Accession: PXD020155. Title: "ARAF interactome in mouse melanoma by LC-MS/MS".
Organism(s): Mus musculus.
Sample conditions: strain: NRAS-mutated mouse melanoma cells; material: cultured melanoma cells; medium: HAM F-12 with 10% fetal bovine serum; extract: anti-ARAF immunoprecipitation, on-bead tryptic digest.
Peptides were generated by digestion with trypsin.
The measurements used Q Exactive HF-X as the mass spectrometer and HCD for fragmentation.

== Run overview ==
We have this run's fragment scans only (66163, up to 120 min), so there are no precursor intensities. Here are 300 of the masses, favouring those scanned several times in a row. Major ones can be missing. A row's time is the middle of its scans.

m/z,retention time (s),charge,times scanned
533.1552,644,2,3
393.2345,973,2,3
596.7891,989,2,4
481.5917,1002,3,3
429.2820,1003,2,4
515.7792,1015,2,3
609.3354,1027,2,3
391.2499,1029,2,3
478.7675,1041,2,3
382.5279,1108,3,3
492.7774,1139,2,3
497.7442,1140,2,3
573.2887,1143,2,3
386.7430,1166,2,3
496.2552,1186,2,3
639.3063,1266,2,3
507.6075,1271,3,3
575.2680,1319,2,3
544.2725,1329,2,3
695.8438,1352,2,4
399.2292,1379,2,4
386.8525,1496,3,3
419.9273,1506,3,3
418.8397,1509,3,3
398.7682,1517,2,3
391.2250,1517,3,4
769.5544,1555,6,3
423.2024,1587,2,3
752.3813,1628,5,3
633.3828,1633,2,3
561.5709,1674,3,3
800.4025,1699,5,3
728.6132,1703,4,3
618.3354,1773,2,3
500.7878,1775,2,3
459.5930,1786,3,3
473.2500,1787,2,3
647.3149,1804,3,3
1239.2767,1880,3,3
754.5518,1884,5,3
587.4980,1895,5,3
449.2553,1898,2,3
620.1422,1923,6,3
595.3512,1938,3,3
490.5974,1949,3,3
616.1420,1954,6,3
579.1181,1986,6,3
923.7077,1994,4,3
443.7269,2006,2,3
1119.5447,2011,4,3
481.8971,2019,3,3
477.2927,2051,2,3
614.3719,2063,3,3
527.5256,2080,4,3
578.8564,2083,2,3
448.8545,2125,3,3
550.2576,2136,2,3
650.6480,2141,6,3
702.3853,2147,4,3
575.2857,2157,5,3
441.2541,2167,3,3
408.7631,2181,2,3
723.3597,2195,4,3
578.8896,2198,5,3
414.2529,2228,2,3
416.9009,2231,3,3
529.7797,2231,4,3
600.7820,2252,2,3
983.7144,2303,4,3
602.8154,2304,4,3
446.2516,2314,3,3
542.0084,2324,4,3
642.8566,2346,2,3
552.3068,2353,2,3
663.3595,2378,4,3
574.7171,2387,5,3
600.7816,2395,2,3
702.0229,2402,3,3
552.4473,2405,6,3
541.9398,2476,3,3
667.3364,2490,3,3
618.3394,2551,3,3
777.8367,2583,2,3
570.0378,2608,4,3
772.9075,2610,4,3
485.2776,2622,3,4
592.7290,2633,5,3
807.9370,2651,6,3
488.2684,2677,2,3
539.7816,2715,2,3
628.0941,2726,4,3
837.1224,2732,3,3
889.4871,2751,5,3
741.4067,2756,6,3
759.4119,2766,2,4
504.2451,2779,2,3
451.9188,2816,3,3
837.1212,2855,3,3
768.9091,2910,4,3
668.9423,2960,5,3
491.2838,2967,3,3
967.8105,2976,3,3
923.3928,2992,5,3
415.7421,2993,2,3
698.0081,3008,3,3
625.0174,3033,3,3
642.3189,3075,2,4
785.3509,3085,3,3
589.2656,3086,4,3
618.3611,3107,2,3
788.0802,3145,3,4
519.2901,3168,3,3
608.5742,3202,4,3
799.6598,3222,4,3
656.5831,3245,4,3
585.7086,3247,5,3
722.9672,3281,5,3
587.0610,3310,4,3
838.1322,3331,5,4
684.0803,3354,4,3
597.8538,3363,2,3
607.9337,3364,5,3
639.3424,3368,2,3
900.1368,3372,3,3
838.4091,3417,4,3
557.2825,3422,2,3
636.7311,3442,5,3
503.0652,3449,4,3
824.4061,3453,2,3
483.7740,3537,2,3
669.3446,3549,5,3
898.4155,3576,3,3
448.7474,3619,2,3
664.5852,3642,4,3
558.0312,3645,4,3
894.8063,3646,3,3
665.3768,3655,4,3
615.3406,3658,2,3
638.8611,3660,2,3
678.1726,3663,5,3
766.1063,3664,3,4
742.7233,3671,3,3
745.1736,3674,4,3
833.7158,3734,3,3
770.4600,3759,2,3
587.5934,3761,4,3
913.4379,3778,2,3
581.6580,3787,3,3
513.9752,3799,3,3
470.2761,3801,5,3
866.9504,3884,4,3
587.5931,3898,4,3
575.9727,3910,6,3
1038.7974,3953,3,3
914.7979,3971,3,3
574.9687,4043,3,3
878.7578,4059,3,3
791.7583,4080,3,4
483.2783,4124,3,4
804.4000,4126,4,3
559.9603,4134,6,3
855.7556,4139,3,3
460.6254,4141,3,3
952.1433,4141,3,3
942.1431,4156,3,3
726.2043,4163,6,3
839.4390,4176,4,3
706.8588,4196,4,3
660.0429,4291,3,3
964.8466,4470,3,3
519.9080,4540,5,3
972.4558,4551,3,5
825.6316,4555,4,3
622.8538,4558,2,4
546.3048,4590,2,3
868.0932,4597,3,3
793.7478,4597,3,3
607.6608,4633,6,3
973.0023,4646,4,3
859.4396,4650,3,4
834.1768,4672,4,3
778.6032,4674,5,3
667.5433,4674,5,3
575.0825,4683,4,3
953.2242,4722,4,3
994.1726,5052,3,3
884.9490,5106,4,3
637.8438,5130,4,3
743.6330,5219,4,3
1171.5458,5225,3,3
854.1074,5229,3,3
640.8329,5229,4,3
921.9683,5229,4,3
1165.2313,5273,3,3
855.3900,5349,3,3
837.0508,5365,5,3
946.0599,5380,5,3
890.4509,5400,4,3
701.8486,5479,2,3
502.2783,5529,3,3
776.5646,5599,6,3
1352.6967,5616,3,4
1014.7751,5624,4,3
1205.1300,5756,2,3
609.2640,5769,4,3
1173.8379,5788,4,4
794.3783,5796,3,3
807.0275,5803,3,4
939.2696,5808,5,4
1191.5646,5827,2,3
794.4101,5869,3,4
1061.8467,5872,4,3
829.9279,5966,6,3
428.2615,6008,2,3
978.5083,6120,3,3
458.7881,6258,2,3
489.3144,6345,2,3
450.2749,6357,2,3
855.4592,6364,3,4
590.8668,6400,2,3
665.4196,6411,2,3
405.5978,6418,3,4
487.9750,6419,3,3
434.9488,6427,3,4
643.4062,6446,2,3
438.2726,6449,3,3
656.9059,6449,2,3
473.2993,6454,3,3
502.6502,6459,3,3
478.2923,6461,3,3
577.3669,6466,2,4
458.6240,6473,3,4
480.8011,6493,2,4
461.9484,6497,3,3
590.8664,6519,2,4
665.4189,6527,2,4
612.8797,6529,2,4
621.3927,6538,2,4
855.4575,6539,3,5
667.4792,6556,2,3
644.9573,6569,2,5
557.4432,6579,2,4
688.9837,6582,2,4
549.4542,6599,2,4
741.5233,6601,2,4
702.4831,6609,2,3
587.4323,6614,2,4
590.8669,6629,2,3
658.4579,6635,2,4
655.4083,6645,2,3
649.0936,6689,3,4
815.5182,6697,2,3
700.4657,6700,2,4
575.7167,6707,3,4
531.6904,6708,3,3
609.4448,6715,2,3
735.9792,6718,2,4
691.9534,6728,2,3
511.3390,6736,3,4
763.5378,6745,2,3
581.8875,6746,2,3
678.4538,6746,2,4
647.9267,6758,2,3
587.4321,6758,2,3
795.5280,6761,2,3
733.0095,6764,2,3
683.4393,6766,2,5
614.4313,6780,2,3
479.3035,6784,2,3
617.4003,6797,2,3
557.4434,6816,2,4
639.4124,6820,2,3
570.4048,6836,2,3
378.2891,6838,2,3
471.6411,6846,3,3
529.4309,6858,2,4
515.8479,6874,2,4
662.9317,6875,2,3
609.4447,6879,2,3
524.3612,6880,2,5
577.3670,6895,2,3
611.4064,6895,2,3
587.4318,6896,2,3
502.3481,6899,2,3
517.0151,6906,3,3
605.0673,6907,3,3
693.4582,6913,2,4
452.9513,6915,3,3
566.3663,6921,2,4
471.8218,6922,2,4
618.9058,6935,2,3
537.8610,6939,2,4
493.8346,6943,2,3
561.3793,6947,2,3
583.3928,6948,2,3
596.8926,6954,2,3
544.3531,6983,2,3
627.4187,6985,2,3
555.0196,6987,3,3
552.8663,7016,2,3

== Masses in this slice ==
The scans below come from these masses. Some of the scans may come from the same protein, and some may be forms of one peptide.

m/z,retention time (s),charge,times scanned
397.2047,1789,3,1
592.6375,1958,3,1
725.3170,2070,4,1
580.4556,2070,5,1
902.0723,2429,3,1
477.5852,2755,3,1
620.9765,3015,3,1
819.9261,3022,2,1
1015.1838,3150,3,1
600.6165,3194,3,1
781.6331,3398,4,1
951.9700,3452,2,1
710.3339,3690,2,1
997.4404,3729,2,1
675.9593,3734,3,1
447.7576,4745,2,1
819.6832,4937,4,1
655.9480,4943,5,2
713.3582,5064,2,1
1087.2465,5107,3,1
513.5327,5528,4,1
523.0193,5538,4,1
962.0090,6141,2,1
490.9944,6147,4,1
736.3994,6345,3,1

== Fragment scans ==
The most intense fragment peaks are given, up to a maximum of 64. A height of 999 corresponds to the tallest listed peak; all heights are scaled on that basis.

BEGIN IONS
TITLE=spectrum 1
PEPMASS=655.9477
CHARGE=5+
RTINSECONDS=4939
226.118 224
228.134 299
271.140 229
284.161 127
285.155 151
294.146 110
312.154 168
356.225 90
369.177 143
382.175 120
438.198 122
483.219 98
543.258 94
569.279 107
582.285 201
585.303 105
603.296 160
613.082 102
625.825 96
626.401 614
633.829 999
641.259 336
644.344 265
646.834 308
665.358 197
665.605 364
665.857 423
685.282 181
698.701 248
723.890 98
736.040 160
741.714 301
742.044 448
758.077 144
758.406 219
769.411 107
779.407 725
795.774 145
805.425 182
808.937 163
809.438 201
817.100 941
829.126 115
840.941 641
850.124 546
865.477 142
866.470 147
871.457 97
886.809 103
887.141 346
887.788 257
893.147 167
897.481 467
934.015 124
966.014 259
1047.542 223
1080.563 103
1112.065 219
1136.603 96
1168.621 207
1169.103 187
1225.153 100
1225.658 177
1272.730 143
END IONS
Annotation: 603.296 = y9²⁺ | 723.890 = y11²⁺ +LK | 805.425 = y12²⁺ +Y | 840.941 = y13²⁺ +A | 897.481 = y14²⁺ +I | 966.014 = y15²⁺ +H | 644.344 = y15³⁺ | 1047.542 = y16²⁺ +Y | 698.701 = y16³⁺ | 1112.065 = y17²⁺ +E | 741.714 = y17³⁺ | 1168.621 = y18²⁺ +L | 779.407 = y18³⁺ | 1225.153 = y19²⁺ +L | 817.100 = y19³⁺ | 850.124 = y20³⁺ +V | 808.937 = y13-CH4SO²⁺ | 934.015 = y15-CH4SO²⁺ | 1136.603 = y18-CH4SO²⁺ | 312.154 = b3-H2O | 369.177 = b4-H2O | 483.219 = b5-H2O | 582.285 = b6-H2O | 228.134 = int VQ | 271.140 = int GNV | 285.155 = int IGN | 543.258 = int LEYH | 742.044 = y17³⁺+i | 809.438 = y13-CH4SO²⁺+i | 1225.658 = y19²⁺+i
Assignment: ESIGNVQVLLEYHIAYLKEVEQLRM(ox)ER
Confidence: probable, 90%
Source protein: RNA-binding protein FXR1 (Fxr1, Q61584)

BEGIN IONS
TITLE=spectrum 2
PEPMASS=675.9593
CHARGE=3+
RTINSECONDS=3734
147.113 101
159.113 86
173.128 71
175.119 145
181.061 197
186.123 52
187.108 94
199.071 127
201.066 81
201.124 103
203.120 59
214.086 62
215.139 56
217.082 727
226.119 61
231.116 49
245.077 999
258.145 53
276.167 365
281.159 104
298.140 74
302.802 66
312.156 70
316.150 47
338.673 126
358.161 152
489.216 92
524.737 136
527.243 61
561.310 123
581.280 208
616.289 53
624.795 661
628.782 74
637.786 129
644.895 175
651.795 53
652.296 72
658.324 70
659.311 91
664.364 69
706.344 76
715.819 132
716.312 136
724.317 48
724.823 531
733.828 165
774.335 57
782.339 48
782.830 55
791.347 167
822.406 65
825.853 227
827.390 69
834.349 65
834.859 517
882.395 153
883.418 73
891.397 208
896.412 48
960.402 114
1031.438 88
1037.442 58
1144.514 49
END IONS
Annotation: 175.119 = y1 +R | 276.167 = y2 +T | 561.310 = y4 +RE | 281.159 = y4²⁺ | 338.673 = y5²⁺ +D | 489.216 = y8²⁺ +GED | 524.737 = y9²⁺ +A | 581.280 = y10²⁺ +L | 624.795 = y11²⁺ +S | 733.828 = y12²⁺ +W(diox) | 791.347 = y13²⁺ +D | 834.859 = y14²⁺ +S | 891.397 = y15²⁺ +L | 245.077 = b2 +DE | 358.161 = b3 +L | 658.324 = y5-H2O | 659.311 = y5-NH3 | 774.335 = y6-NH3 | 1144.514 = y10-NH3 | 724.823 = y12-H2O²⁺ | 782.339 = y13-H2O²⁺ | 782.830 = y13-NH3²⁺ | 825.853 = y14-H2O²⁺ | 882.395 = y15-H2O²⁺ | 960.402 = b8-H2O | 1031.438 = b9-H2O | 217.082 = a2 | 173.128 = int LS-CO | 201.124 = int LS | 298.140 = int LSD-H2O | 316.150 = int LSD
Assignment: DELSDW(diox)SLAGEDDRETR
Confidence: probable, 90%
Source protein: RNA-binding protein FXR1 (Fxr1, Q61584)

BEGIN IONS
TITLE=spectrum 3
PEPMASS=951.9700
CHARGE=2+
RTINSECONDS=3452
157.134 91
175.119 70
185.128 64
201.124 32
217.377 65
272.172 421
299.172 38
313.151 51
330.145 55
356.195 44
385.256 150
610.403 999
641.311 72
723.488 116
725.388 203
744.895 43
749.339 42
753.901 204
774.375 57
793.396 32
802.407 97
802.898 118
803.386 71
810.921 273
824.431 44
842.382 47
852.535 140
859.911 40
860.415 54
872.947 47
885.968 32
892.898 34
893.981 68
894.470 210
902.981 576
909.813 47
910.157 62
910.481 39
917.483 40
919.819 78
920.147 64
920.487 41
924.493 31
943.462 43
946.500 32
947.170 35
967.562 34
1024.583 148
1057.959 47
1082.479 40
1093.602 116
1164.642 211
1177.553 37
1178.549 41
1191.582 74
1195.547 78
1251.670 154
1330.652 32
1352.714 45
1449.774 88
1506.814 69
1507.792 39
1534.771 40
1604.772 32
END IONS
Annotation: 175.119 = y1 +R | 272.172 = y2 +P | 385.256 = y3 +L | 610.403 = y5 +PK | 723.488 = y6 +I | 852.535 = y7 +E | 967.562 = y8 +D | 1024.583 = y9 +G | 1191.582 = y10 +S(ph) | 774.375 = y14²⁺ | 1604.772 = y15 +G | 802.898 = y15²⁺ | 859.911 = y16²⁺ +N | 185.128 = b2 +AI | 299.172 = b3 +N | 356.195 = b4 +G | 1093.602 = y10-H3PO4 | 1164.642 = y11-H3PO4 | 1251.670 = y12-H3PO4 | 1352.714 = y13-H3PO4 | 1449.774 = y14-H3PO4 | 725.388 = y14-H3PO4²⁺ | 1506.814 = y15-H3PO4 | 753.901 = y15-H3PO4²⁺ | 810.921 = y16-H3PO4²⁺ | 1082.479 = b12-H3PO4 | 1195.547 = b13-H3PO4 | 157.134 = a2 | 902.981 = prec-H3PO4²⁺ | 943.462 = prec-NH3²⁺ | 860.415 = y16²⁺+i
Assignment: AINGPTSAS(ph)GDEIPKLPR
Confidence: confident, 99%
Source protein: RNA-binding protein FXR1 (Fxr1, Q61584)

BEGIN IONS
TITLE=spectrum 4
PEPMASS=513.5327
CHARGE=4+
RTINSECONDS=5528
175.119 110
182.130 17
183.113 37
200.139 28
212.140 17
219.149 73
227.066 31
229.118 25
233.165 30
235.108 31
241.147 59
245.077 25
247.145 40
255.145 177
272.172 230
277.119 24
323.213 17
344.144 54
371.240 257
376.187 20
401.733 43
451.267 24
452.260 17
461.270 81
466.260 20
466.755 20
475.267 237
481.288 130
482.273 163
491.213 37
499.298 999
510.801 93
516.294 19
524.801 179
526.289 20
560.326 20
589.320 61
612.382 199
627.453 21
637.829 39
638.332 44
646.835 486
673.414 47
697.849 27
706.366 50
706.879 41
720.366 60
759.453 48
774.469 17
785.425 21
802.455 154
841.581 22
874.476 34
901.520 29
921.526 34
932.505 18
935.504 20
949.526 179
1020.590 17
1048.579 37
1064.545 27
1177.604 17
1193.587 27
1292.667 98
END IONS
Annotation: 175.119 = y1 +R | 272.172 = y2 +P | 371.240 = y3 +V | 499.298 = y4 +Q | 612.382 = y5 +I | 759.453 = y6 +F | 874.476 = y7 +D | 200.139 = b2 +KA | 560.326 = b5 +RGF | 673.414 = b6 +L | 802.455 = b7 +E | 401.733 = b7²⁺ | 949.526 = b8 +F | 475.267 = b8²⁺ | 524.801 = b9²⁺ +V | 589.320 = b10²⁺ +E | 1292.667 = b11 +D | 646.835 = b11²⁺ | 720.366 = b12²⁺ +F | 255.145 = y2-NH3 | 481.288 = y4-H2O | 482.273 = y4-NH3 | 182.130 = b2-H2O | 183.113 = b2-NH3 | 785.425 = b7-NH3 | 932.505 = b8-NH3 | 466.260 = b8-H2O²⁺ | 466.755 = b8-NH3²⁺ | 637.829 = b11-H2O²⁺ | 921.526 = a8 | 219.149 = int FV-CO | 227.066 = int ED-H2O | 229.118 = int VE | 245.077 = int ED | 247.145 = int FV | 277.119 = int EF | 344.144 = int VED | 376.187 = int EFV | 491.213 = int FVED | 638.332 = b11-H2O²⁺+i
Assignment: KARGFLEFVEDFIQVPR
Confidence: confident, 99%
Source protein: RNA-binding protein FXR1 (Fxr1, Q61584)

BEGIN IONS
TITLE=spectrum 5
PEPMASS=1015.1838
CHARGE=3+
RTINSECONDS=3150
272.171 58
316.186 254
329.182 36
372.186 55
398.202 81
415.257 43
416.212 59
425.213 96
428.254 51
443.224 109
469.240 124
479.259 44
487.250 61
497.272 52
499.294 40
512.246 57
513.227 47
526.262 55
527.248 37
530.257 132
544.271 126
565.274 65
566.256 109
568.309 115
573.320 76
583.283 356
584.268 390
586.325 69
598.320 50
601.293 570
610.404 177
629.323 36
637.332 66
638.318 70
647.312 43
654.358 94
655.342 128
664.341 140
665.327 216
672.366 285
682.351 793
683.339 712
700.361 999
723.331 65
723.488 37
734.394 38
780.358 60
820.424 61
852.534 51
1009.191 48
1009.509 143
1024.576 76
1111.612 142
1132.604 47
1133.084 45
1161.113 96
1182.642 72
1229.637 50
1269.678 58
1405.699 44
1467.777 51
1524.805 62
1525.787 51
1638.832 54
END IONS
Against scan 3, this peptide measures about 1140.60 Da heavier. Recurring here: scan 3's y2, y5, y6, y7 and y9.
Annotation: 272.171 = y2 +PR | 610.404 = y5 +PKL | 723.488 = y6 +I | 852.534 = y7 +E | 1024.576 = y9 +GD | 1111.612 = y10 +S | 1182.642 = y11 +A | 1269.678 = y12 +S | 1467.777 = y14 +PT | 734.394 = y14²⁺ | 1524.805 = y15 +G | 1638.832 = y16 +N | 1132.604 = y22²⁺ | 1161.113 = y23²⁺ +G | 1229.637 = y24²⁺ +H | 723.331 = b6 | 780.358 = b7 +G | 1405.699 = b13 | 1009.191 = prec-H2O³⁺ | 1009.509 = prec-NH3³⁺
Assignment: DVIEEHGPSEKAINGPTSASGDEIPKLPR
Confidence: confident, 99%
Source protein: RNA-binding protein FXR1 (Fxr1, Q61584)

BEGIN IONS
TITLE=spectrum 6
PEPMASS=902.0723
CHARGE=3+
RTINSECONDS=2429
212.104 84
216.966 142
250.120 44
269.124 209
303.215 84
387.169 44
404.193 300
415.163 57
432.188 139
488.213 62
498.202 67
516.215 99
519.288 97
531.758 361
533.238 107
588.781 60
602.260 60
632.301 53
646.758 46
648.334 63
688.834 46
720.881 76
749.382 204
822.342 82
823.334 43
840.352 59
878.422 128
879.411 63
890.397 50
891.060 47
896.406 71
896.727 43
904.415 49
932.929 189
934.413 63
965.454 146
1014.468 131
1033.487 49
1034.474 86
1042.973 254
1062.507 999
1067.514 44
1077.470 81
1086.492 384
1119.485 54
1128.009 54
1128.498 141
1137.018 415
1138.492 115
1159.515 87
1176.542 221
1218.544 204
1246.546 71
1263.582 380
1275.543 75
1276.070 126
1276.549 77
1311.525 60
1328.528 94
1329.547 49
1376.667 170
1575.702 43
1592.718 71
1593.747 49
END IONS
Annotation: 303.215 = y2 +RK | 519.288 = y4 +SE | 648.334 = y5 +E | 749.382 = y6 +T | 878.422 = y7 +E | 965.454 = y8 +S | 1062.507 = y9 +P | 531.758 = y9²⁺ | 1176.542 = y10 +N | 588.781 = y10²⁺ | 1263.582 = y11 +S | 632.301 = y11²⁺ | 1376.667 = y12 +L | 688.834 = y12²⁺ | 1592.718 = y14 +SE | 904.415 = y16²⁺ +TN | 932.929 = y17²⁺ +G | 1014.468 = y18²⁺ +Y | 1042.973 = y19²⁺ +G | 1086.492 = y20²⁺ +S | 1137.018 = y21²⁺ +T | 1218.544 = y22²⁺ +Y | 1275.543 = y23²⁺ +N | 269.124 = b3 +GPN | 432.188 = b4 +Y | 533.238 = b5 +T | 840.352 = b8 +SGY | 1328.528 = b13 | 1159.515 = y10-NH3 | 1246.546 = y11-NH3 | 1575.702 = y14-NH3 | 1034.474 = y19-NH3²⁺ | 1077.470 = y20-H2O²⁺ | 1128.009 = y21-H2O²⁺ | 1128.498 = y21-NH3²⁺ | 415.163 = b4-NH3 | 516.215 = b5-NH3 | 602.260 = b6-H2O | 822.342 = b8-H2O | 823.334 = b8-NH3 | 1311.525 = b13-NH3 | 404.193 = a4 | 896.406 = prec-NH3³⁺ | 212.104 = int PN
Assignment: GPNYTSGYGTNSELSNPSETESERK
Confidence: confident, 99%
Source protein: RNA-binding protein FXR1 (Fxr1, Q61584)

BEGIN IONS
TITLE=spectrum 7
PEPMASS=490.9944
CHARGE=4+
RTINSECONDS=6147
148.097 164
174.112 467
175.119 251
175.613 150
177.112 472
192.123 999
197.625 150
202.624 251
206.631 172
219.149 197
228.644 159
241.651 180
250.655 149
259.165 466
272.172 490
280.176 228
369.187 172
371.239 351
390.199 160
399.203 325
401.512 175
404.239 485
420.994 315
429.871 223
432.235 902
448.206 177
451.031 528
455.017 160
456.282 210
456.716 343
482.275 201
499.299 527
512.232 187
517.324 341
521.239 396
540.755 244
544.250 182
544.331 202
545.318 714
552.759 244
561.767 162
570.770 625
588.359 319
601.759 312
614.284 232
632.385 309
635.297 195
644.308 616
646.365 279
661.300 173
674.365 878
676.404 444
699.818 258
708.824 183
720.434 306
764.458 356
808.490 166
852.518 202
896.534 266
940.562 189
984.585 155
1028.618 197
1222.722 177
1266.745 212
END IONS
Against scan 4, the neutral mass is about 90.15 Da lighter. Recurring here: that scan's y1, y2, y3 and y4. Shifted by that mass, divided by the ion's charge: scan 4's b11²⁺ to 601.759 (b10²⁺ here).
Annotation: 175.119 = y1 +R | 272.172 = y2 +P | 371.239 = y3 +V | 499.299 = y4 +Q | 456.716 = y7²⁺ +D(ca)FI | 521.239 = y8²⁺ +E | 570.770 = y9²⁺ +V | 644.308 = y10²⁺ +F | 708.824 = y11²⁺ +E | 432.235 = b4 | 545.318 = b5 +L | 674.365 = b6 +E | 601.759 = b10²⁺ | 482.275 = y4-NH3 | 448.206 = y7-NH3²⁺ | 512.232 = y8-H2O²⁺ | 561.767 = y9-H2O²⁺ | 635.297 = y10-H2O²⁺ | 699.818 = y11-H2O²⁺ | 404.239 = a4 | 517.324 = a5 | 646.365 = a6 | 390.199 = int FLE
Assignment: ARGFLEFVEDFIQVPR with a calcium ion in place of two protons (+37.947 Da) (unlocalised)
Confidence: probable, 90%
Source protein: RNA-binding protein FXR1 (Fxr1, Q61584)

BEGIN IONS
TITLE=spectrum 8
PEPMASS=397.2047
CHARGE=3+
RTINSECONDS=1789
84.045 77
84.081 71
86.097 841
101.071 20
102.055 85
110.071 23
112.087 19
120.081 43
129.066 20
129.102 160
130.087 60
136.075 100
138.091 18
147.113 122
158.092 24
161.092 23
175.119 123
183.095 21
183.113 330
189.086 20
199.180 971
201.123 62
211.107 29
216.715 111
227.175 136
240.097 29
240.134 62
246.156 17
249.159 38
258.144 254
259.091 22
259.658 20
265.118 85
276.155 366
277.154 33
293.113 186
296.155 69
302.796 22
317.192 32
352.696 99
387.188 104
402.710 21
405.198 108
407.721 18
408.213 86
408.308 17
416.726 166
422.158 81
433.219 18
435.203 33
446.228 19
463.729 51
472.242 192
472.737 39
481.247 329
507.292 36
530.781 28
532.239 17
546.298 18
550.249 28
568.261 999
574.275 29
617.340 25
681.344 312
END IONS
Annotation: 175.119 = y1 +R | 435.203 = y3 +ME | 296.155 = y4²⁺ +R | 352.696 = y5²⁺ +L | 416.726 = y6²⁺ +Q | 481.247 = y7²⁺ +E | 530.781 = y8²⁺ +V | 158.092 = y1-NH3 | 574.275 = y4-NH3 | 407.721 = y6-H2O²⁺ | 408.213 = y6-NH3²⁺ | 472.242 = y7-H2O²⁺ | 472.737 = y7-NH3²⁺ | 211.107 = b2-H2O | 102.055 = a1 | 201.123 = a2 | 84.045 = E-H2O immonium | 86.097 = L/I immonium | 101.071 = Q immonium | 112.087 = R-NH3 immonium
Assignment: EVEQLRMER
Confidence: confident, 99%
Source protein: RNA-binding protein FXR1 (Fxr1, Q61584)

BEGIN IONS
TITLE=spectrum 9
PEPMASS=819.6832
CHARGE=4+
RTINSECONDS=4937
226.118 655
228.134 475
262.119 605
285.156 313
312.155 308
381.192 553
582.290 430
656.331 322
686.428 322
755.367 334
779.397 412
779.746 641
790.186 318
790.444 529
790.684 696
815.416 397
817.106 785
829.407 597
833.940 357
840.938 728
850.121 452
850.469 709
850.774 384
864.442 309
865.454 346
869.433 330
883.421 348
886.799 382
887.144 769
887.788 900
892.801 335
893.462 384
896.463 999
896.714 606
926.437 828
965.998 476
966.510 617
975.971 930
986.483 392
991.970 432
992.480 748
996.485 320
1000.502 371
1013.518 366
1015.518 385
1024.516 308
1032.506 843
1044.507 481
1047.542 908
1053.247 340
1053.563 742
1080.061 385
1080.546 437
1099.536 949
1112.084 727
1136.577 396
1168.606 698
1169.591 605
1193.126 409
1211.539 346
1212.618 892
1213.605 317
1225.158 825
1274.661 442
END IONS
The same neutral mass as scan 1, in a different charge state and at about the same time. Recurring here: scan 1's y15²⁺, y16²⁺, y17²⁺, y18²⁺, y18³⁺, y19²⁺, y19³⁺ and y20³⁺.
Annotation: 840.938 = y13²⁺ | 965.998 = y15²⁺ +HI | 1047.542 = y16²⁺ +Y | 1112.084 = y17²⁺ +E | 1168.606 = y18²⁺ +L | 779.397 = y18³⁺ | 1225.158 = y19²⁺ +L | 817.106 = y19³⁺ | 1274.661 = y20²⁺ +V | 850.121 = y20³⁺ | 892.801 = y21³⁺ +Q | 833.940 = b15²⁺ | 1080.061 = y17-CH4SO²⁺ | 312.155 = b3-H2O | 582.290 = b6-H2O | 815.416 = prec-NH3⁴⁺ | 285.156 = int IGN
Assignment: ESIGNVQVLLEYHIAYLKEVEQLRM(ox)ER
Confidence: probable, 90%
Source protein: RNA-binding protein FXR1 (Fxr1, Q61584)

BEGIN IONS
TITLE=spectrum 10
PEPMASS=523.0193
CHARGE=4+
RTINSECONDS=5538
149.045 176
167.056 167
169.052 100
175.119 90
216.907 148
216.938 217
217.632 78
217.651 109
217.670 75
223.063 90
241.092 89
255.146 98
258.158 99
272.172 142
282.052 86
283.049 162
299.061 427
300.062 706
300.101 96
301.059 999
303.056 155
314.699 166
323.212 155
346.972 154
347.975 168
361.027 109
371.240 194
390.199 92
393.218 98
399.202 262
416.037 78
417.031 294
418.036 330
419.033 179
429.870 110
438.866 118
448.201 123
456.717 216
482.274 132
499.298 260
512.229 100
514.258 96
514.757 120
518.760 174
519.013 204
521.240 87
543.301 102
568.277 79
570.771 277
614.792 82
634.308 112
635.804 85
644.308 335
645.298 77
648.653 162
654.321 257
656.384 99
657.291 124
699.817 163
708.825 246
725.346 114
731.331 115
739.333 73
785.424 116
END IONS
Against scan 4, the neutral mass is about 37.95 Da heavier. Recurring here: scan 4's y1, y2, y3 and y4. Shifted by that mass, divided by the ion's charge: that scan's b12²⁺ to 739.333.
Annotation: 175.119 = y1 +R | 272.172 = y2 +P | 371.240 = y3 +V | 499.298 = y4 +Q | 456.717 = y7²⁺ +D(ca)FI | 521.240 = y8²⁺ +E | 570.771 = y9²⁺ +V | 644.308 = y10²⁺ +F | 708.825 = y11²⁺ +E | 654.321 = y16³⁺ | 393.218 = b10³⁺ | 739.333 = b12²⁺ +D(ca)F | 255.146 = y2-NH3 | 482.274 = y4-NH3 | 448.201 = y7-NH3²⁺ | 512.229 = y8-H2O²⁺ | 699.817 = y11-H2O²⁺ | 543.301 = b5-NH3 | 656.384 = b6-NH3 | 785.424 = b7-NH3 | 657.291 = b11-NH3²⁺ | 518.760 = prec-NH3⁴⁺ | 519.013 = prec-NH3⁴⁺+i
Assignment: KARGFLEFVEDFIQVPR + a calcium ion in place of two protons (+37.947 Da) (site open)
Confidence: probable, 90%
Source protein: RNA-binding protein FXR1 (Fxr1, Q61584)

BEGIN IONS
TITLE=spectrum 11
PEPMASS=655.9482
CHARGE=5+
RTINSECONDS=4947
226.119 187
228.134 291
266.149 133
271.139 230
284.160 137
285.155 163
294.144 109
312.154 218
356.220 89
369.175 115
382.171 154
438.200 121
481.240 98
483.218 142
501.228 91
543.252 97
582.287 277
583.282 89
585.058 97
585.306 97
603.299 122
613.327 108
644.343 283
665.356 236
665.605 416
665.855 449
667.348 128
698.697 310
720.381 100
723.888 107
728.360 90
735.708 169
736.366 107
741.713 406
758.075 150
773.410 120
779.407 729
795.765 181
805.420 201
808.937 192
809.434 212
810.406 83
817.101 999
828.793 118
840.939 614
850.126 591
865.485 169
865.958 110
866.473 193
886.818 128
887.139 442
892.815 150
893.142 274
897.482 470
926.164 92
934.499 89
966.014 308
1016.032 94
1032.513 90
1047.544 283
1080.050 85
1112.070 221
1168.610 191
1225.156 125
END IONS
The same neutral mass as scan 9, at another charge and at about the same time. Shared peaks include that scan's y16²⁺, y17²⁺, y18²⁺, y18³⁺, y19²⁺, y19³⁺, y20³⁺ and y21³⁺.
Annotation: 720.381 = y5 | 603.299 = y9²⁺ | 667.348 = y10²⁺ +K | 723.888 = y11²⁺ +L | 805.420 = y12²⁺ +Y | 840.939 = y13²⁺ +A | 897.482 = y14²⁺ +I | 966.014 = y15²⁺ +H | 644.343 = y15³⁺ | 1047.544 = y16²⁺ +Y | 698.697 = y16³⁺ | 1112.070 = y17²⁺ +E | 741.713 = y17³⁺ | 1168.610 = y18²⁺ +L | 779.407 = y18³⁺ | 1225.156 = y19²⁺ +L | 817.101 = y19³⁺ | 850.126 = y20³⁺ +V | 892.815 = y21³⁺ +Q | 501.228 = b5 | 728.360 = b7 +VQ | 808.937 = y13-CH4SO²⁺ | 865.485 = y14-CH4SO²⁺ | 312.154 = b3-H2O | 369.175 = b4-H2O | 483.218 = b5-H2O | 582.287 = b6-H2O | 810.406 = b8-NH3 | 228.134 = int VQ | 271.139 = int GNV | 285.155 = int IGN | 356.220 = int LLE | 543.252 = int LEYH | 809.434 = y13-CH4SO²⁺+i | 893.142 = y21³⁺+i
Assignment: ESIGNVQVLLEYHIAYLKEVEQLRM(ox)ER
Confidence: confident, 99%
Source protein: RNA-binding protein FXR1 (Fxr1, Q61584)

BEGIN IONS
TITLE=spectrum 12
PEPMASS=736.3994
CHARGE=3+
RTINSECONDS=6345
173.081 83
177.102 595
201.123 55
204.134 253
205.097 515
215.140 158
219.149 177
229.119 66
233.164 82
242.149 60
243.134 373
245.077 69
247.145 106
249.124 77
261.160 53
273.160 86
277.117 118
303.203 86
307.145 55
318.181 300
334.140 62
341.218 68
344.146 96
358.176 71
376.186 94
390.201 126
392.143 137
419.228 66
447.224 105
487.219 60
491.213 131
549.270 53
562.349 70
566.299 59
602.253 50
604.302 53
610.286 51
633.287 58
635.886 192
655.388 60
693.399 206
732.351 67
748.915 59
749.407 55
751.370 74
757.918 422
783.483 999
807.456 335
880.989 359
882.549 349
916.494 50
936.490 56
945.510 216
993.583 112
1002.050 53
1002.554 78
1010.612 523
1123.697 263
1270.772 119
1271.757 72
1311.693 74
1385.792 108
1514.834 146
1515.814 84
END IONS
Annotation: 204.134 = y2 +GK | 303.203 = y3 +V | 783.483 = y7 | 882.549 = y8 +V | 1010.612 = y9 +Q | 1123.697 = y10 +I | 562.349 = y10²⁺ | 1270.772 = y11 +F | 635.886 = y11²⁺ | 1385.792 = y12 +D | 693.399 = y12²⁺ | 1514.834 = y13 +E | 757.918 = y13²⁺ | 807.456 = y14²⁺ +V | 880.989 = y15²⁺ +F | 945.510 = y16²⁺ +E | 1002.050 = y17²⁺ +L | 205.097 = b2 +GF | 318.181 = b3 +L | 447.224 = b4 +E | 993.583 = y9-NH3 | 748.915 = y13-H2O²⁺ | 749.407 = y13-NH3²⁺ | 177.102 = a2 | 419.228 = a4 | 201.123 = int VE-CO | 215.140 = int LE-CO | 219.149 = int FV-CO | 229.119 = int VE | 233.164 = int FL-CO | 242.149 = int IQ | 243.134 = int LE | 245.077 = int ED | 247.145 = int FV | 249.124 = int EF-CO | 261.160 = int FL | 277.117 = int EF | 341.218 = int IQV | 344.146 = int VED | 358.176 = int EFV-H2O | 376.186 = int EFV | 390.201 = int FLE | 392.143 = int EDF | 491.213 = int FVED | 1002.554 = y17²⁺+i
Assignment: GFLEFVEDFIQVPRNLVGK
Confidence: confident, 99%
Source protein: RNA-binding protein FXR1 (Fxr1, Q61584)

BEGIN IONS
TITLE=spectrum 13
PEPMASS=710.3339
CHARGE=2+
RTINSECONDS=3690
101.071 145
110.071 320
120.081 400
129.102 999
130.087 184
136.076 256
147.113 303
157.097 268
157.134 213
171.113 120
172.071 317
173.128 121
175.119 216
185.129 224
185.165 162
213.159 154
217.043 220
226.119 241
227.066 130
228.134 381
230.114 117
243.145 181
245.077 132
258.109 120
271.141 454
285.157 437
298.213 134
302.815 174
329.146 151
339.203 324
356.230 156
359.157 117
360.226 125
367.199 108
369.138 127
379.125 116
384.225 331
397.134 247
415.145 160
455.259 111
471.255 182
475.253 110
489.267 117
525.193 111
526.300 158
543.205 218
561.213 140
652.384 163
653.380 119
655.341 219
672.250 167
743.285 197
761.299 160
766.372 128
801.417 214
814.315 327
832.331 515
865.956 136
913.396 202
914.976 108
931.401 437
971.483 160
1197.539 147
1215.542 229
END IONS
Annotation: 489.267 = y5 | 245.077 = b2 +ED | 561.213 = b5 +STQ | 761.299 = b7 +EA | 832.331 = b8 +A | 931.401 = b9 +V | 1215.542 = b12 +LNG | 359.157 = y4-NH3 | 471.255 = y5-H2O | 227.066 = b2-H2O | 415.145 = b4-H2O | 543.205 = b5-H2O | 672.250 = b6-H2O | 743.285 = b7-H2O | 814.315 = b8-H2O | 913.396 = b9-H2O | 1197.539 = b12-H2O | 271.141 = int NGV | 285.157 = int LNG | 329.146 = int QEA | 384.225 = int VLNG | 101.071 = Q immonium
Assignment: EDSTQEAAVLNGVS
Confidence: probable, 90%
Source protein: RNA-binding protein FXR1 (Fxr1, Q61584)

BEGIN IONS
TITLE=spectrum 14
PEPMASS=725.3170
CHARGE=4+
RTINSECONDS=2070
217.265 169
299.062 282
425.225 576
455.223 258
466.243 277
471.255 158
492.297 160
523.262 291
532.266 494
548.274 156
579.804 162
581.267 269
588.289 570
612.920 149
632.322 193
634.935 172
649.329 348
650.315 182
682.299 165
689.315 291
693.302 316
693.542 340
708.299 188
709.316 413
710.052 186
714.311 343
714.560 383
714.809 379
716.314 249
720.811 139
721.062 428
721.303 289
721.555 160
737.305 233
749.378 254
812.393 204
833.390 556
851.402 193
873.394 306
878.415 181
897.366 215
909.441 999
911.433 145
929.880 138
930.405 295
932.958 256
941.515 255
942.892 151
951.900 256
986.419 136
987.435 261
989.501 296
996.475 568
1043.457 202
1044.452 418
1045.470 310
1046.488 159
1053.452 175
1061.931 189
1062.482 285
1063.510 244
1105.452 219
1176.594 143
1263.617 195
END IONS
Annotation: 749.378 = y6 | 878.415 = y7 +E | 951.900 = y17²⁺ | 634.935 = y17³⁺ | 1061.931 = y19²⁺ +GY | 708.299 = y19³⁺ | 1105.452 = y20²⁺ +S | 737.305 = y20³⁺ | 425.225 = b4 | 588.289 = b5 +Y | 833.390 = b8 +TSG | 1045.470 = y9-NH3 | 942.892 = y17-H2O²⁺ | 1053.452 = y19-NH3²⁺ | 720.811 = prec-H2O⁴⁺ | 721.062 = prec-NH3⁴⁺
Assignment: RGPNYTSGYGTNSELSNPSETESERK, carrying a calcium ion in place of two protons (+37.947 Da) at an undetermined site
Confidence: possible, 40%
Also possible: something else (possible, 60%)
Source protein: RNA-binding protein FXR1 (Fxr1, Q61584), if the peptide is right

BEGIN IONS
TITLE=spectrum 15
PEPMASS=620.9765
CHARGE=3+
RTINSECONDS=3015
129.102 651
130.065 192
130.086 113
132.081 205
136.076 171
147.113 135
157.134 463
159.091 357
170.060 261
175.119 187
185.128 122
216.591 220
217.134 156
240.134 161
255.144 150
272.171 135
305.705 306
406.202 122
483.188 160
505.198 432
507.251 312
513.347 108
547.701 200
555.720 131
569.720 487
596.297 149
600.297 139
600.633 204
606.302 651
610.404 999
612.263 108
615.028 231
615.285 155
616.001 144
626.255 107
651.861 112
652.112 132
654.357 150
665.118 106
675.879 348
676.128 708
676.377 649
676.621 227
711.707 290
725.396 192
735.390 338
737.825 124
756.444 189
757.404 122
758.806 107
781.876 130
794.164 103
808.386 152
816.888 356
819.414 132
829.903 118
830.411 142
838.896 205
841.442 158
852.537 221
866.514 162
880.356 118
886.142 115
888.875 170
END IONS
Annotation: 175.119 = y1 +R | 272.171 = y2 +P | 513.347 = y4 +KL | 610.404 = y5 +P | 305.705 = y5²⁺ | 852.537 = y7 +EI | 781.876 = y15²⁺ | 838.896 = y16²⁺ +N | 185.128 = b2 +AI | 255.144 = y2-NH3 | 829.903 = y16-H2O²⁺ | 157.134 = a2 | 830.411 = y16-H2O²⁺+i
Assignment: AINGPTSASGDEIPKLPR with a potassium ion in place of a proton (+37.956 Da); the site is not settled
Confidence: possible, 40%
Also possible: something else (possible, 60%)
Source protein: RNA-binding protein FXR1 (Fxr1, Q61584), if the peptide is right

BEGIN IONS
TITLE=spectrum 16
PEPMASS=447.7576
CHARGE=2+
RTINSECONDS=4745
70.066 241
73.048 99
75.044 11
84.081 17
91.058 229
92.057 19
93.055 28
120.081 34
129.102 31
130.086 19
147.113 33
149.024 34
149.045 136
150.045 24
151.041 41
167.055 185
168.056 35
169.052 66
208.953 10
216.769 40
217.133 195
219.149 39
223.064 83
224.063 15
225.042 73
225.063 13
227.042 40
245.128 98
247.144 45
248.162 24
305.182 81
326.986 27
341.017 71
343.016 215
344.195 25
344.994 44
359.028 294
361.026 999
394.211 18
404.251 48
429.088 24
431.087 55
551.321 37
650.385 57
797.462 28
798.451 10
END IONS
Annotation: 147.113 = y1 +K | 248.162 = y2 +T | 305.182 = y3 +G | 404.251 = y4 +V | 551.321 = y5 +F | 650.385 = y6 +V | 797.462 = y7 +F | 245.128 = b2 +PF | 344.195 = b3 +V | 129.102 = y1-H2O | 130.086 = y1-NH3 | 217.133 = a2 | 394.211 = int FVF | 70.066 = P immonium | 84.081 = K-NH3 immonium | 120.081 = F immonium
Assignment: PFVFVGTK
Confidence: confident, 98%
Source protein: RNA-binding protein FXR1 (Fxr1, Q61584) (or a close relative)

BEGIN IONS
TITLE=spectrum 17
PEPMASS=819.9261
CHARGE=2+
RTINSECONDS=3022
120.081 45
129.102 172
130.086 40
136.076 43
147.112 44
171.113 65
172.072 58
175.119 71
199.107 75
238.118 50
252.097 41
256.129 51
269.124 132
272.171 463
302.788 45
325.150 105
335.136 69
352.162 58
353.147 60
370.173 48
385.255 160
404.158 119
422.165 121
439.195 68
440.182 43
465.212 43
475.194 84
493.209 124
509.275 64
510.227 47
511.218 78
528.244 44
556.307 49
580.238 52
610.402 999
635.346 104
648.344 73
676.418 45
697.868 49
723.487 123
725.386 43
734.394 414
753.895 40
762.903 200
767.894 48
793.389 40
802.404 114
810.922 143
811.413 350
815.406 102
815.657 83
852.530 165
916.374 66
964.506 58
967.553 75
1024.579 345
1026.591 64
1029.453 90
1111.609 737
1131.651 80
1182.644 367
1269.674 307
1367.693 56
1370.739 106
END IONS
Against scan 5, this peptide measures about 1404.69 Da lighter. Shared peaks include that scan's y5, y6, y7, y9, y10, y11, y12 and y14²⁺.
Annotation: 175.119 = y1 +R | 272.171 = y2 +P | 385.255 = y3 +L | 610.402 = y5 +PK | 723.487 = y6 +I | 852.530 = y7 +E | 967.553 = y8 +D | 1024.579 = y9 +G | 1111.609 = y10 +S | 556.307 = y10²⁺ | 1182.644 = y11 +A | 1269.674 = y12 +S | 635.346 = y12²⁺ | 1370.739 = y13 +T | 734.394 = y14²⁺ +P | 762.903 = y15²⁺ +G | 172.072 = b2 +NG | 269.124 = b3 +P | 370.173 = b4 +T | 528.244 = b6 +SA | 916.374 = b10 | 1029.453 = b11 +I | 1367.693 = b14 +PKL | 725.386 = y14-H2O²⁺ | 753.895 = y15-H2O²⁺ | 252.097 = b3-NH3 | 352.162 = b4-H2O | 353.147 = b4-NH3 | 439.195 = b5-H2O | 440.182 = b5-NH3 | 510.227 = b6-H2O | 511.218 = b6-NH3 | 810.922 = prec-H2O²⁺ | 811.413 = prec-NH3²⁺ | 171.113 = int PT-CO | 199.107 = int PT | 238.118 = int GPT-H2O | 256.129 = int GPT
Assignment: NGPTSASGDEIPKLPR
Confidence: confident, 99%
Source protein: RNA-binding protein FXR1 (Fxr1, Q61584)

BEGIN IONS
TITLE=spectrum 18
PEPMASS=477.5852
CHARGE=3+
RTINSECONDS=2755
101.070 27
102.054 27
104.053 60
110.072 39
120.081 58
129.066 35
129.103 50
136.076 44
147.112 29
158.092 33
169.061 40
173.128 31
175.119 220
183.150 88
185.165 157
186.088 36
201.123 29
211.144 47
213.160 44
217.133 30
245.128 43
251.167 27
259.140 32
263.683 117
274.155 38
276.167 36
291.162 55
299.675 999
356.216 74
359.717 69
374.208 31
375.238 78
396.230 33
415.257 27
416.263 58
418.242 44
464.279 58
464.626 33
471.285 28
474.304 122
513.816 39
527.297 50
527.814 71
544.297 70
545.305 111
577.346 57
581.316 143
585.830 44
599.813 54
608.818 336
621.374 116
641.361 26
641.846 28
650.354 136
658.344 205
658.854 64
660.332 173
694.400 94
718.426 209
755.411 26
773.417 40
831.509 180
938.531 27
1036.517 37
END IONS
Annotation: 175.119 = y1 +R | 416.263 = y3 +QL | 545.305 = y4 +E | 660.332 = y5 +D | 773.417 = y6 +I | 585.830 = y9²⁺ +RLQ | 650.354 = y10²⁺ +E | 158.092 = y1-NH3 | 527.297 = y4-H2O | 755.411 = y6-H2O | 641.846 = y10-NH3²⁺ | 101.070 = Q immonium | 102.054 = E immonium | 104.053 = M immonium
Assignment: MERLQIDEQLR
Confidence: confident, 99%
Source protein: RNA-binding protein FXR1 (Fxr1, Q61584)
Probably mixed in: LRRGDLPFVVTR/3 at m/z 476.95, with 276.167 = y2 | 375.238 = y3 | 474.304 = y4 | 621.374 = y5 | 718.426 = y6 | 831.509 = y7

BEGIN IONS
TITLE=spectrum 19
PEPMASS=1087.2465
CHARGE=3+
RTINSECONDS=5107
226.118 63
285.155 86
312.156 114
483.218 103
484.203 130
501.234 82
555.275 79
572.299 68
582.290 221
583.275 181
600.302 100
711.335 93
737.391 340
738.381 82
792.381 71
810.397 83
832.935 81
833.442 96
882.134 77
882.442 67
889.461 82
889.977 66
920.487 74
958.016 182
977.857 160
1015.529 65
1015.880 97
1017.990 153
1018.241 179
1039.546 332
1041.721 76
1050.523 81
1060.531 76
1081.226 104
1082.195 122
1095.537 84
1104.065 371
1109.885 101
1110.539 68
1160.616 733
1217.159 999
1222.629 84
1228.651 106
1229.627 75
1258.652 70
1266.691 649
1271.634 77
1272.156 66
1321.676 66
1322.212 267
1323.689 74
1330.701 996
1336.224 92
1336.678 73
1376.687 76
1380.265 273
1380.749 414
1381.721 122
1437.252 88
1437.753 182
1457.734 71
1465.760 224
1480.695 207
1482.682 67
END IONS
Compared with scan 1, this peptide measures about 15.98 Da lighter. Moved by the same mass, divided by the ion's charge: scan 1's y13²⁺ to 832.935, y15²⁺ to 958.016, y16²⁺ to 1039.546, y17²⁺ to 1104.065, y18²⁺ to 1160.616.
Annotation: 832.935 = y13²⁺ | 958.016 = y15²⁺ +HI | 1039.546 = y16²⁺ +Y | 1104.065 = y17²⁺ +E | 1160.616 = y18²⁺ +L | 1217.159 = y19²⁺ +L | 1266.691 = y20²⁺ +V | 1330.701 = y21²⁺ +Q | 1380.265 = y22²⁺ +V | 1437.252 = y23²⁺ +N | 1465.760 = y24²⁺ +G | 501.234 = b5 | 600.302 = b6 +V | 1095.537 = y17-NH3²⁺ | 1322.212 = y21-NH3²⁺ | 312.156 = b3-H2O | 483.218 = b5-H2O | 484.203 = b5-NH3 | 582.290 = b6-H2O | 583.275 = b6-NH3 | 711.335 = b7-NH3 | 810.397 = b8-NH3 | 1081.226 = prec-H2O³⁺ | 285.155 = int IGN | 833.442 = y13²⁺+i | 1437.753 = y23²⁺+i
Assignment: ESIGNVQVLLEYHIAYLKEVEQLRMER
Confidence: probable, 90%
Source protein: RNA-binding protein FXR1 (Fxr1, Q61584)

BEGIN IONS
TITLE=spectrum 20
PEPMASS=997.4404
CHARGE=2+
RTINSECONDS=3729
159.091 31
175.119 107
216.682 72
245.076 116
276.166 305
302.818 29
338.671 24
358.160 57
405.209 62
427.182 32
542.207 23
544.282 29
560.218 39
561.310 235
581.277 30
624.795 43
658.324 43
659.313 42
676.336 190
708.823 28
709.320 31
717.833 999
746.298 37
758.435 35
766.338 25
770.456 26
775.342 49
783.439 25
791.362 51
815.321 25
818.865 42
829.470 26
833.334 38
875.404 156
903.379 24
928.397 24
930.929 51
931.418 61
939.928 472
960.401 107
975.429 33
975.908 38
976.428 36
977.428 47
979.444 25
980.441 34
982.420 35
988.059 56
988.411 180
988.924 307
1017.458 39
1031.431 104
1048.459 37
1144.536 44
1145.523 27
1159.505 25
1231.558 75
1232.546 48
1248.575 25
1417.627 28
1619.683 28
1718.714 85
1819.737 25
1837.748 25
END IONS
Compared with scan 2, this peptide measures about 31.99 Da lighter. Shared peaks include that scan's b2, b3, y1, y2, y4, y10²⁺ and y11²⁺. Moved by the same mass, divided by the ion's charge: that scan's y12²⁺ to 717.833, y13²⁺ to 775.342, y14²⁺ to 818.865, y15²⁺ to 875.404.
Annotation: 175.119 = y1 +R | 276.166 = y2 +T | 405.209 = y3 +E | 561.310 = y4 +R | 676.336 = y5 +D | 791.362 = y6 +D | 977.428 = y8 +GE | 1048.459 = y9 +A | 581.277 = y10²⁺ +L | 1248.575 = y11 +S | 624.795 = y11²⁺ | 717.833 = y12²⁺ +W | 775.342 = y13²⁺ +D | 818.865 = y14²⁺ +S | 875.404 = y15²⁺ +L | 939.928 = y16²⁺ +E | 245.076 = b2 +DE | 358.160 = b3 +L | 560.218 = b5 +SD | 746.298 = b6 +W | 833.334 = b7 +S | 1017.458 = b9 +LA | 1718.714 = b15 | 544.282 = y4-NH3 | 658.324 = y5-H2O | 659.313 = y5-NH3 | 903.379 = y7-NH3 | 960.401 = y8-NH3 | 1031.431 = y9-NH3 | 1231.558 = y11-NH3 | 1417.627 = y12-NH3 | 708.823 = y12-H2O²⁺ | 709.320 = y12-NH3²⁺ | 766.338 = y13-H2O²⁺ | 1619.683 = y14-NH3 | 930.929 = y16-H2O²⁺ | 931.418 = y16-NH3²⁺ | 427.182 = b4-H2O | 542.207 = b5-H2O | 815.321 = b7-H2O | 928.397 = b8-H2O | 988.924 = prec-NH3²⁺ | 159.091 = W immonium
Assignment: DELSDWSLAGEDDRETR
Confidence: confident, 99%
Source protein: RNA-binding protein FXR1 (Fxr1, Q61584)

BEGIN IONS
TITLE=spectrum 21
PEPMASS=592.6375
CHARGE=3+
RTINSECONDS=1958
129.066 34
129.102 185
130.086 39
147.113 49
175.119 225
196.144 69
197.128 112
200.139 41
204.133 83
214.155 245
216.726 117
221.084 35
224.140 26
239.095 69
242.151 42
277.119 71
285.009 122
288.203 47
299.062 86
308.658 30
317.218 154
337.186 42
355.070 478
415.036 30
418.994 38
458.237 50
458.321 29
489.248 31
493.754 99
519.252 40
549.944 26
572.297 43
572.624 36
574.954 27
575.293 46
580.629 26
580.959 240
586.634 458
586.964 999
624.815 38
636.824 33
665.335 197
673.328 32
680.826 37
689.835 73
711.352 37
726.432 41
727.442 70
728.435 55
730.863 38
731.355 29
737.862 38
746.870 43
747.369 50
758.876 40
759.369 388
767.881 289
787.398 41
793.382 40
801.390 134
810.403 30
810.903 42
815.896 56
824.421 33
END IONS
Annotation: 175.119 = y1 +R | 458.237 = y4 +GPE | 493.754 = y9²⁺ | 767.881 = y14²⁺ | 824.421 = y15²⁺ +I | 242.151 = b2 +QI | 801.390 = b15²⁺ | 636.824 = y11-NH3²⁺ | 665.335 = y12-NH3²⁺ | 730.863 = y13-NH3²⁺ | 758.876 = y14-H2O²⁺ | 759.369 = y14-NH3²⁺ | 224.140 = b2-H2O | 214.155 = a2 | 586.634 = prec-H2O³⁺ | 586.964 = prec-NH3³⁺
Assignment: QIGMGFRPSSTRGPER
Confidence: probable, 90%
Source protein: RNA-binding protein FXR1 (Fxr1, Q61584)

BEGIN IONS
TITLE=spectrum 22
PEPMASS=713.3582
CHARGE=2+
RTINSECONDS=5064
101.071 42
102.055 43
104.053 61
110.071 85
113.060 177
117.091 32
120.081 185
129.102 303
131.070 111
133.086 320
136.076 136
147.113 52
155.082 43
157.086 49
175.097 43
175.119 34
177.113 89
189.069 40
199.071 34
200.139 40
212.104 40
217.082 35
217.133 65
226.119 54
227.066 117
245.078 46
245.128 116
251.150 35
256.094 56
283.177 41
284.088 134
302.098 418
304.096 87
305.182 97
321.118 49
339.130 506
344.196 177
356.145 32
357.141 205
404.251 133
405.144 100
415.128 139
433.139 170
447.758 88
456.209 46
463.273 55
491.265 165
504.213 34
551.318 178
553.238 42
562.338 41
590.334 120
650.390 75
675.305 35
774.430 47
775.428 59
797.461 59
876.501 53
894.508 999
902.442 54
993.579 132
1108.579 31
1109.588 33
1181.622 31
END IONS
Relative to scan 16, the neutral mass is about 531.20 Da heavier. The peaks in common include scan 16's y1, y3, y4, y5, y6 and y7.
Annotation: 147.113 = y1 +K | 305.182 = y3 +GT | 404.251 = y4 +V | 551.318 = y5 +F | 650.390 = y6 +V | 797.461 = y7 +F | 894.508 = y8 +P | 447.758 = y8²⁺ | 993.579 = y9 +V | 245.078 = b2 +ED | 302.098 = b3 +G | 433.139 = b4 +M | 129.102 = y1-H2O | 876.501 = y8-H2O | 227.066 = b2-H2O | 284.088 = b3-H2O | 415.128 = b4-H2O | 102.055 = a1 | 217.082 = a2 | 405.144 = a4 | 189.069 = int GM | 217.133 = int PF-CO | 245.128 = int PF | 304.096 = int DGM | 344.196 = int VPF | 491.265 = int PFVF | 590.334 = int PFVFV | 104.053 = M immonium | 120.081 = F immonium
Assignment: EDGMVPFVFVGTK
Confidence: confident, 99%
Source protein: RNA-binding protein FXR1 (Fxr1, Q61584)

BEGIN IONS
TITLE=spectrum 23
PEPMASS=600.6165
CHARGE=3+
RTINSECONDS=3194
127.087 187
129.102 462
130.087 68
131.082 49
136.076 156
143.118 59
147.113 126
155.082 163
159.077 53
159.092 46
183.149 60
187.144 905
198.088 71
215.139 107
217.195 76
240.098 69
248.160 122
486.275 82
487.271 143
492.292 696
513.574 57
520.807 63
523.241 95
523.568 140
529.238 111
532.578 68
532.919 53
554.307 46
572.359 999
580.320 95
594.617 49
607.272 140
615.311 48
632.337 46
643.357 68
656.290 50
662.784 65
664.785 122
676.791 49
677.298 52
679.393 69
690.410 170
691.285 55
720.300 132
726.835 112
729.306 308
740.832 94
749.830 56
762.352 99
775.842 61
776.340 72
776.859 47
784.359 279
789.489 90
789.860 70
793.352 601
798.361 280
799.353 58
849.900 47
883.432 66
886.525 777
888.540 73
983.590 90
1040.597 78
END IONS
Annotation: 793.352 = y15²⁺ | 529.238 = y15³⁺ | 849.900 = y16²⁺ +L | 215.139 = b2 +TL | 656.290 = b12²⁺ | 798.361 = b15²⁺ +LNG | 784.359 = y15-H2O²⁺ | 789.860 = b15-NH3²⁺ | 187.144 = a2 | 594.617 = prec-H2O³⁺
Assignment: TLKEDSTQEAAVLNGVS plus a calcium ion in place of two protons (+37.947 Da), site not determined
Confidence: unlikely, 25%
Also possible: something else (likely, 75%)
Source protein: RNA-binding protein FXR1 (Fxr1, Q61584), if the peptide is right

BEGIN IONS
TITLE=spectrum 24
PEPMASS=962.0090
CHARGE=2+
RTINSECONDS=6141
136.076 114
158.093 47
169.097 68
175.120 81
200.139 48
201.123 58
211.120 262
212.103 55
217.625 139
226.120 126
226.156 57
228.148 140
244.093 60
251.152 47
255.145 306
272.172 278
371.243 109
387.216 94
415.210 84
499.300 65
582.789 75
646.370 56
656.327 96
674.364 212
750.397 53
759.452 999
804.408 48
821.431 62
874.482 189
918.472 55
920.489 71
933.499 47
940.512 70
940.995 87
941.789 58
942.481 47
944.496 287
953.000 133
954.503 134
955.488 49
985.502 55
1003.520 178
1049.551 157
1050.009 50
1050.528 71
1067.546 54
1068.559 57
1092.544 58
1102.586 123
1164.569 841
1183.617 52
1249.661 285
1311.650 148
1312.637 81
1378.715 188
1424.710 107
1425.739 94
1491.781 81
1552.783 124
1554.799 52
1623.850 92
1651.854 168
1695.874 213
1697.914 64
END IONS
Relative to scan 7, this peptide measures about 37.95 Da lighter. Shared peaks include that scan's b6, y1, y2, y3 and y4. Shifted by that mass, divided by the ion's charge: scan 7's b10²⁺ to 582.789.
Annotation: 175.120 = y1 +R | 272.172 = y2 +P | 371.243 = y3 +V | 499.300 = y4 +Q | 759.452 = y6 +FI | 874.482 = y7 +D | 1003.520 = y8 +E | 1102.586 = y9 +V | 1249.661 = y10 +F | 1378.715 = y11 +E | 1491.781 = y12 +L | 1695.874 = y14 +GF | 228.148 = b2 +AR | 674.364 = b6 | 821.431 = b7 +F | 920.489 = b8 +V | 1049.551 = b9 +E | 1164.569 = b10 +D | 582.789 = b10²⁺ | 1311.650 = b11 +F | 656.327 = b11²⁺ | 1424.710 = b12 +I | 1552.783 = b13 +Q | 1651.854 = b14 +V | 158.093 = y1-NH3 | 255.145 = y2-NH3 | 985.502 = y8-H2O | 211.120 = b2-NH3 | 415.210 = b4-NH3 | 804.408 = b7-NH3 | 646.370 = a6 | 1623.850 = a14 | 953.000 = prec-H2O²⁺
Assignment: ARGFLEFVEDFIQVPR
Confidence: confident, 99%
Source protein: RNA-binding protein FXR1 (Fxr1, Q61584)

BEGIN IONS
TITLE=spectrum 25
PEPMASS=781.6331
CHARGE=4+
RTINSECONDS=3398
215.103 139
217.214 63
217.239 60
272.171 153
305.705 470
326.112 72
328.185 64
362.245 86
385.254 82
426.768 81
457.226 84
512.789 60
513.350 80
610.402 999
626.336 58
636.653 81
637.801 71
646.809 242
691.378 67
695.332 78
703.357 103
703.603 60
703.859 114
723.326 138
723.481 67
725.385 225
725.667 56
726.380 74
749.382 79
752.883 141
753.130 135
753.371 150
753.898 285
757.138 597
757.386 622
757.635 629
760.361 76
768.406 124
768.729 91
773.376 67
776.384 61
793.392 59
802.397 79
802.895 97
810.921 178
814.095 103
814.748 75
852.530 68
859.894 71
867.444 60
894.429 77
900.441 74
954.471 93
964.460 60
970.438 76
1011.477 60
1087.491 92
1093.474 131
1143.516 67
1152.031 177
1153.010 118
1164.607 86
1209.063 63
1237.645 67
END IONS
Annotation: 272.171 = y2 +PR | 385.254 = y3 +L | 513.350 = y4 +K | 610.402 = y5 +P | 305.705 = y5²⁺ | 723.481 = y6 +I | 362.245 = y6²⁺ | 852.530 = y7 +E | 426.768 = y7²⁺ | 512.789 = y9²⁺ +GD | 802.895 = y15²⁺ | 859.894 = y16²⁺ +N | 215.103 = b2 +DV | 328.185 = b3 +I | 457.226 = b4 +E | 723.326 = b6 +EH | 1093.474 = b10 | 646.809 = b12²⁺ +KA | 703.357 = b13²⁺ +I | 760.361 = b14²⁺ +N | 626.336 = y12-H3PO4²⁺ | 725.385 = y14-H3PO4²⁺ | 753.898 = y15-H3PO4²⁺ | 810.921 = y16-H3PO4²⁺ | 637.801 = b12-H2O²⁺ | 1087.491 = b22-H3PO4²⁺ | 1152.031 = b23-H3PO4²⁺ | 695.332 = a6 | 757.138 = prec-H3PO4⁴⁺ | 703.859 = b13²⁺+i | 757.386 = prec-H3PO4⁴⁺+i | 757.635 = prec-H3PO4⁴⁺+2i
Assignment: DVIEEHGPSEKAINGPTS(ph)ASGDEIPKLPR
Confidence: possible, 45%
Also possible: DVIEEHGPSEKAINGPTSAS(ph)GDEIPKLPR (possible, 45%)
The site of the modification is ambiguous.
Source protein: RNA-binding protein FXR1 (Fxr1, Q61584)

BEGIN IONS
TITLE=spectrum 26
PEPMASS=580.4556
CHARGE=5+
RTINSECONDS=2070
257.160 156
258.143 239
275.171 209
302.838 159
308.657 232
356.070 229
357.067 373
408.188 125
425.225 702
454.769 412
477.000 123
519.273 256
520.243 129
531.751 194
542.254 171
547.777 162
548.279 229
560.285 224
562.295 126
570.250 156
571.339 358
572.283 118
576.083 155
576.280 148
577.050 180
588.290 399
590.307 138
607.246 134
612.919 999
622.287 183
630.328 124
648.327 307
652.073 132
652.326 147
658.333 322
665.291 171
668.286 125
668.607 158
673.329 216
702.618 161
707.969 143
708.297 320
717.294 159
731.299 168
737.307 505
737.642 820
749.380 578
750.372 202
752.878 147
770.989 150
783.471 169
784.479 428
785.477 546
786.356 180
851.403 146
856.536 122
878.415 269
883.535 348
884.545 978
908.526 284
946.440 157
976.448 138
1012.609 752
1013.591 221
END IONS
Annotation: 648.327 = y5 | 749.380 = y6 +T | 878.415 = y7 +E | 531.751 = y9²⁺ +PS | 708.297 = y19³⁺ | 737.307 = y20³⁺ +S | 770.989 = y21³⁺ +T | 425.225 = b4 | 588.290 = b5 +Y | 630.328 = y5-H2O | 408.188 = b8-H2O²⁺ | 577.050 = prec-NH3⁵⁺ | 737.642 = y20³⁺+i
Assignment: RGPNYTSGYGTNSELSNPSETESERK plus a calcium ion in place of two protons (+37.947 Da), site not determined
Confidence: possible, 40%
Also possible: something else (possible, 60%)
Source protein: RNA-binding protein FXR1 (Fxr1, Q61584), if the peptide is right

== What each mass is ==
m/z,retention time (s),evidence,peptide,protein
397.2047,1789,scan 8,EVEQLRMER,Fxr1
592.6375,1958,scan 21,QIGMGFRPSSTRGPER,Fxr1
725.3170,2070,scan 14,"RGPNYTSGYGTNSELSNPSETESERK, carrying a calcium ion in place of two protons (+37.947 Da) at an undetermined site (only a guess)","Fxr1, if the peptide is right"
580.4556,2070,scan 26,RGPNYTSGYGTNSELSNPSETESERK with a calcium ion in place of two protons (+37.947 Da) (unlocalised) (only a guess),"Fxr1, if the peptide is right"
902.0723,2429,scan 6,GPNYTSGYGTNSELSNPSETESERK,Fxr1
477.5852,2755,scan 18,MERLQIDEQLR,Fxr1
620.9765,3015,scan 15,"AINGPTSASGDEIPKLPR plus a potassium ion in place of a proton (+37.956 Da), site not determined (only a guess)","Fxr1, if the peptide is right"
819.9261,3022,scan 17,NGPTSASGDEIPKLPR,Fxr1
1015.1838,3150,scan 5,DVIEEHGPSEKAINGPTSASGDEIPKLPR,Fxr1
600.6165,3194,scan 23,"TLKEDSTQEAAVLNGVS and a calcium ion in place of two protons (+37.947 Da), position not fixed by the fragments (only a guess)","Fxr1, if the peptide is right"
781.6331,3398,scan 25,DVIEEHGPSEKAINGPTS(ph)ASGDEIPKLPR (site uncertain),Fxr1
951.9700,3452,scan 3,AINGPTSAS(ph)GDEIPKLPR,Fxr1
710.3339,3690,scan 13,EDSTQEAAVLNGVS,Fxr1
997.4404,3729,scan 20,DELSDWSLAGEDDRETR,Fxr1
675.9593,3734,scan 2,DELSDW(diox)SLAGEDDRETR,Fxr1
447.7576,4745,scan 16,PFVFVGTK,Fxr1 (or a close relative)
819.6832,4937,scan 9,ESIGNVQVLLEYHIAYLKEVEQLRM(ox)ER,Fxr1
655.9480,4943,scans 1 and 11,ESIGNVQVLLEYHIAYLKEVEQLRM(ox)ER,Fxr1
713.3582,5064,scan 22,EDGMVPFVFVGTK,Fxr1
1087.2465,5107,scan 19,ESIGNVQVLLEYHIAYLKEVEQLRMER,Fxr1
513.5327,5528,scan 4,KARGFLEFVEDFIQVPR,Fxr1
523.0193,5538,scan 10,KARGFLEFVEDFIQVPR with a calcium ion in place of two protons (+37.947 Da) (unlocalised),Fxr1
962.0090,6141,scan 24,ARGFLEFVEDFIQVPR,Fxr1
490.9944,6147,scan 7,ARGFLEFVEDFIQVPR with a calcium ion in place of two protons (+37.947 Da); the site is not settled,Fxr1
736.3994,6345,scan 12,GFLEFVEDFIQVPRNLVGK,Fxr1

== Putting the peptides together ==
- Scans 1, 2, 3, 4, 5, 6, 7, 8, 9, 10, 11, 12, 13, 16, 17, 18, 19, 20, 21, 22, 24 and 25: 15 peptides of RNA-binding protein FXR1 (Fxr1, Q61584). These scans cover residues 274-295, 329-392, 421-462, 624-652 and 664-677 of its 677 residues. 1 of the peptides could also come from a close relative. Scans 14, 15, 23 and 26 may belong here too.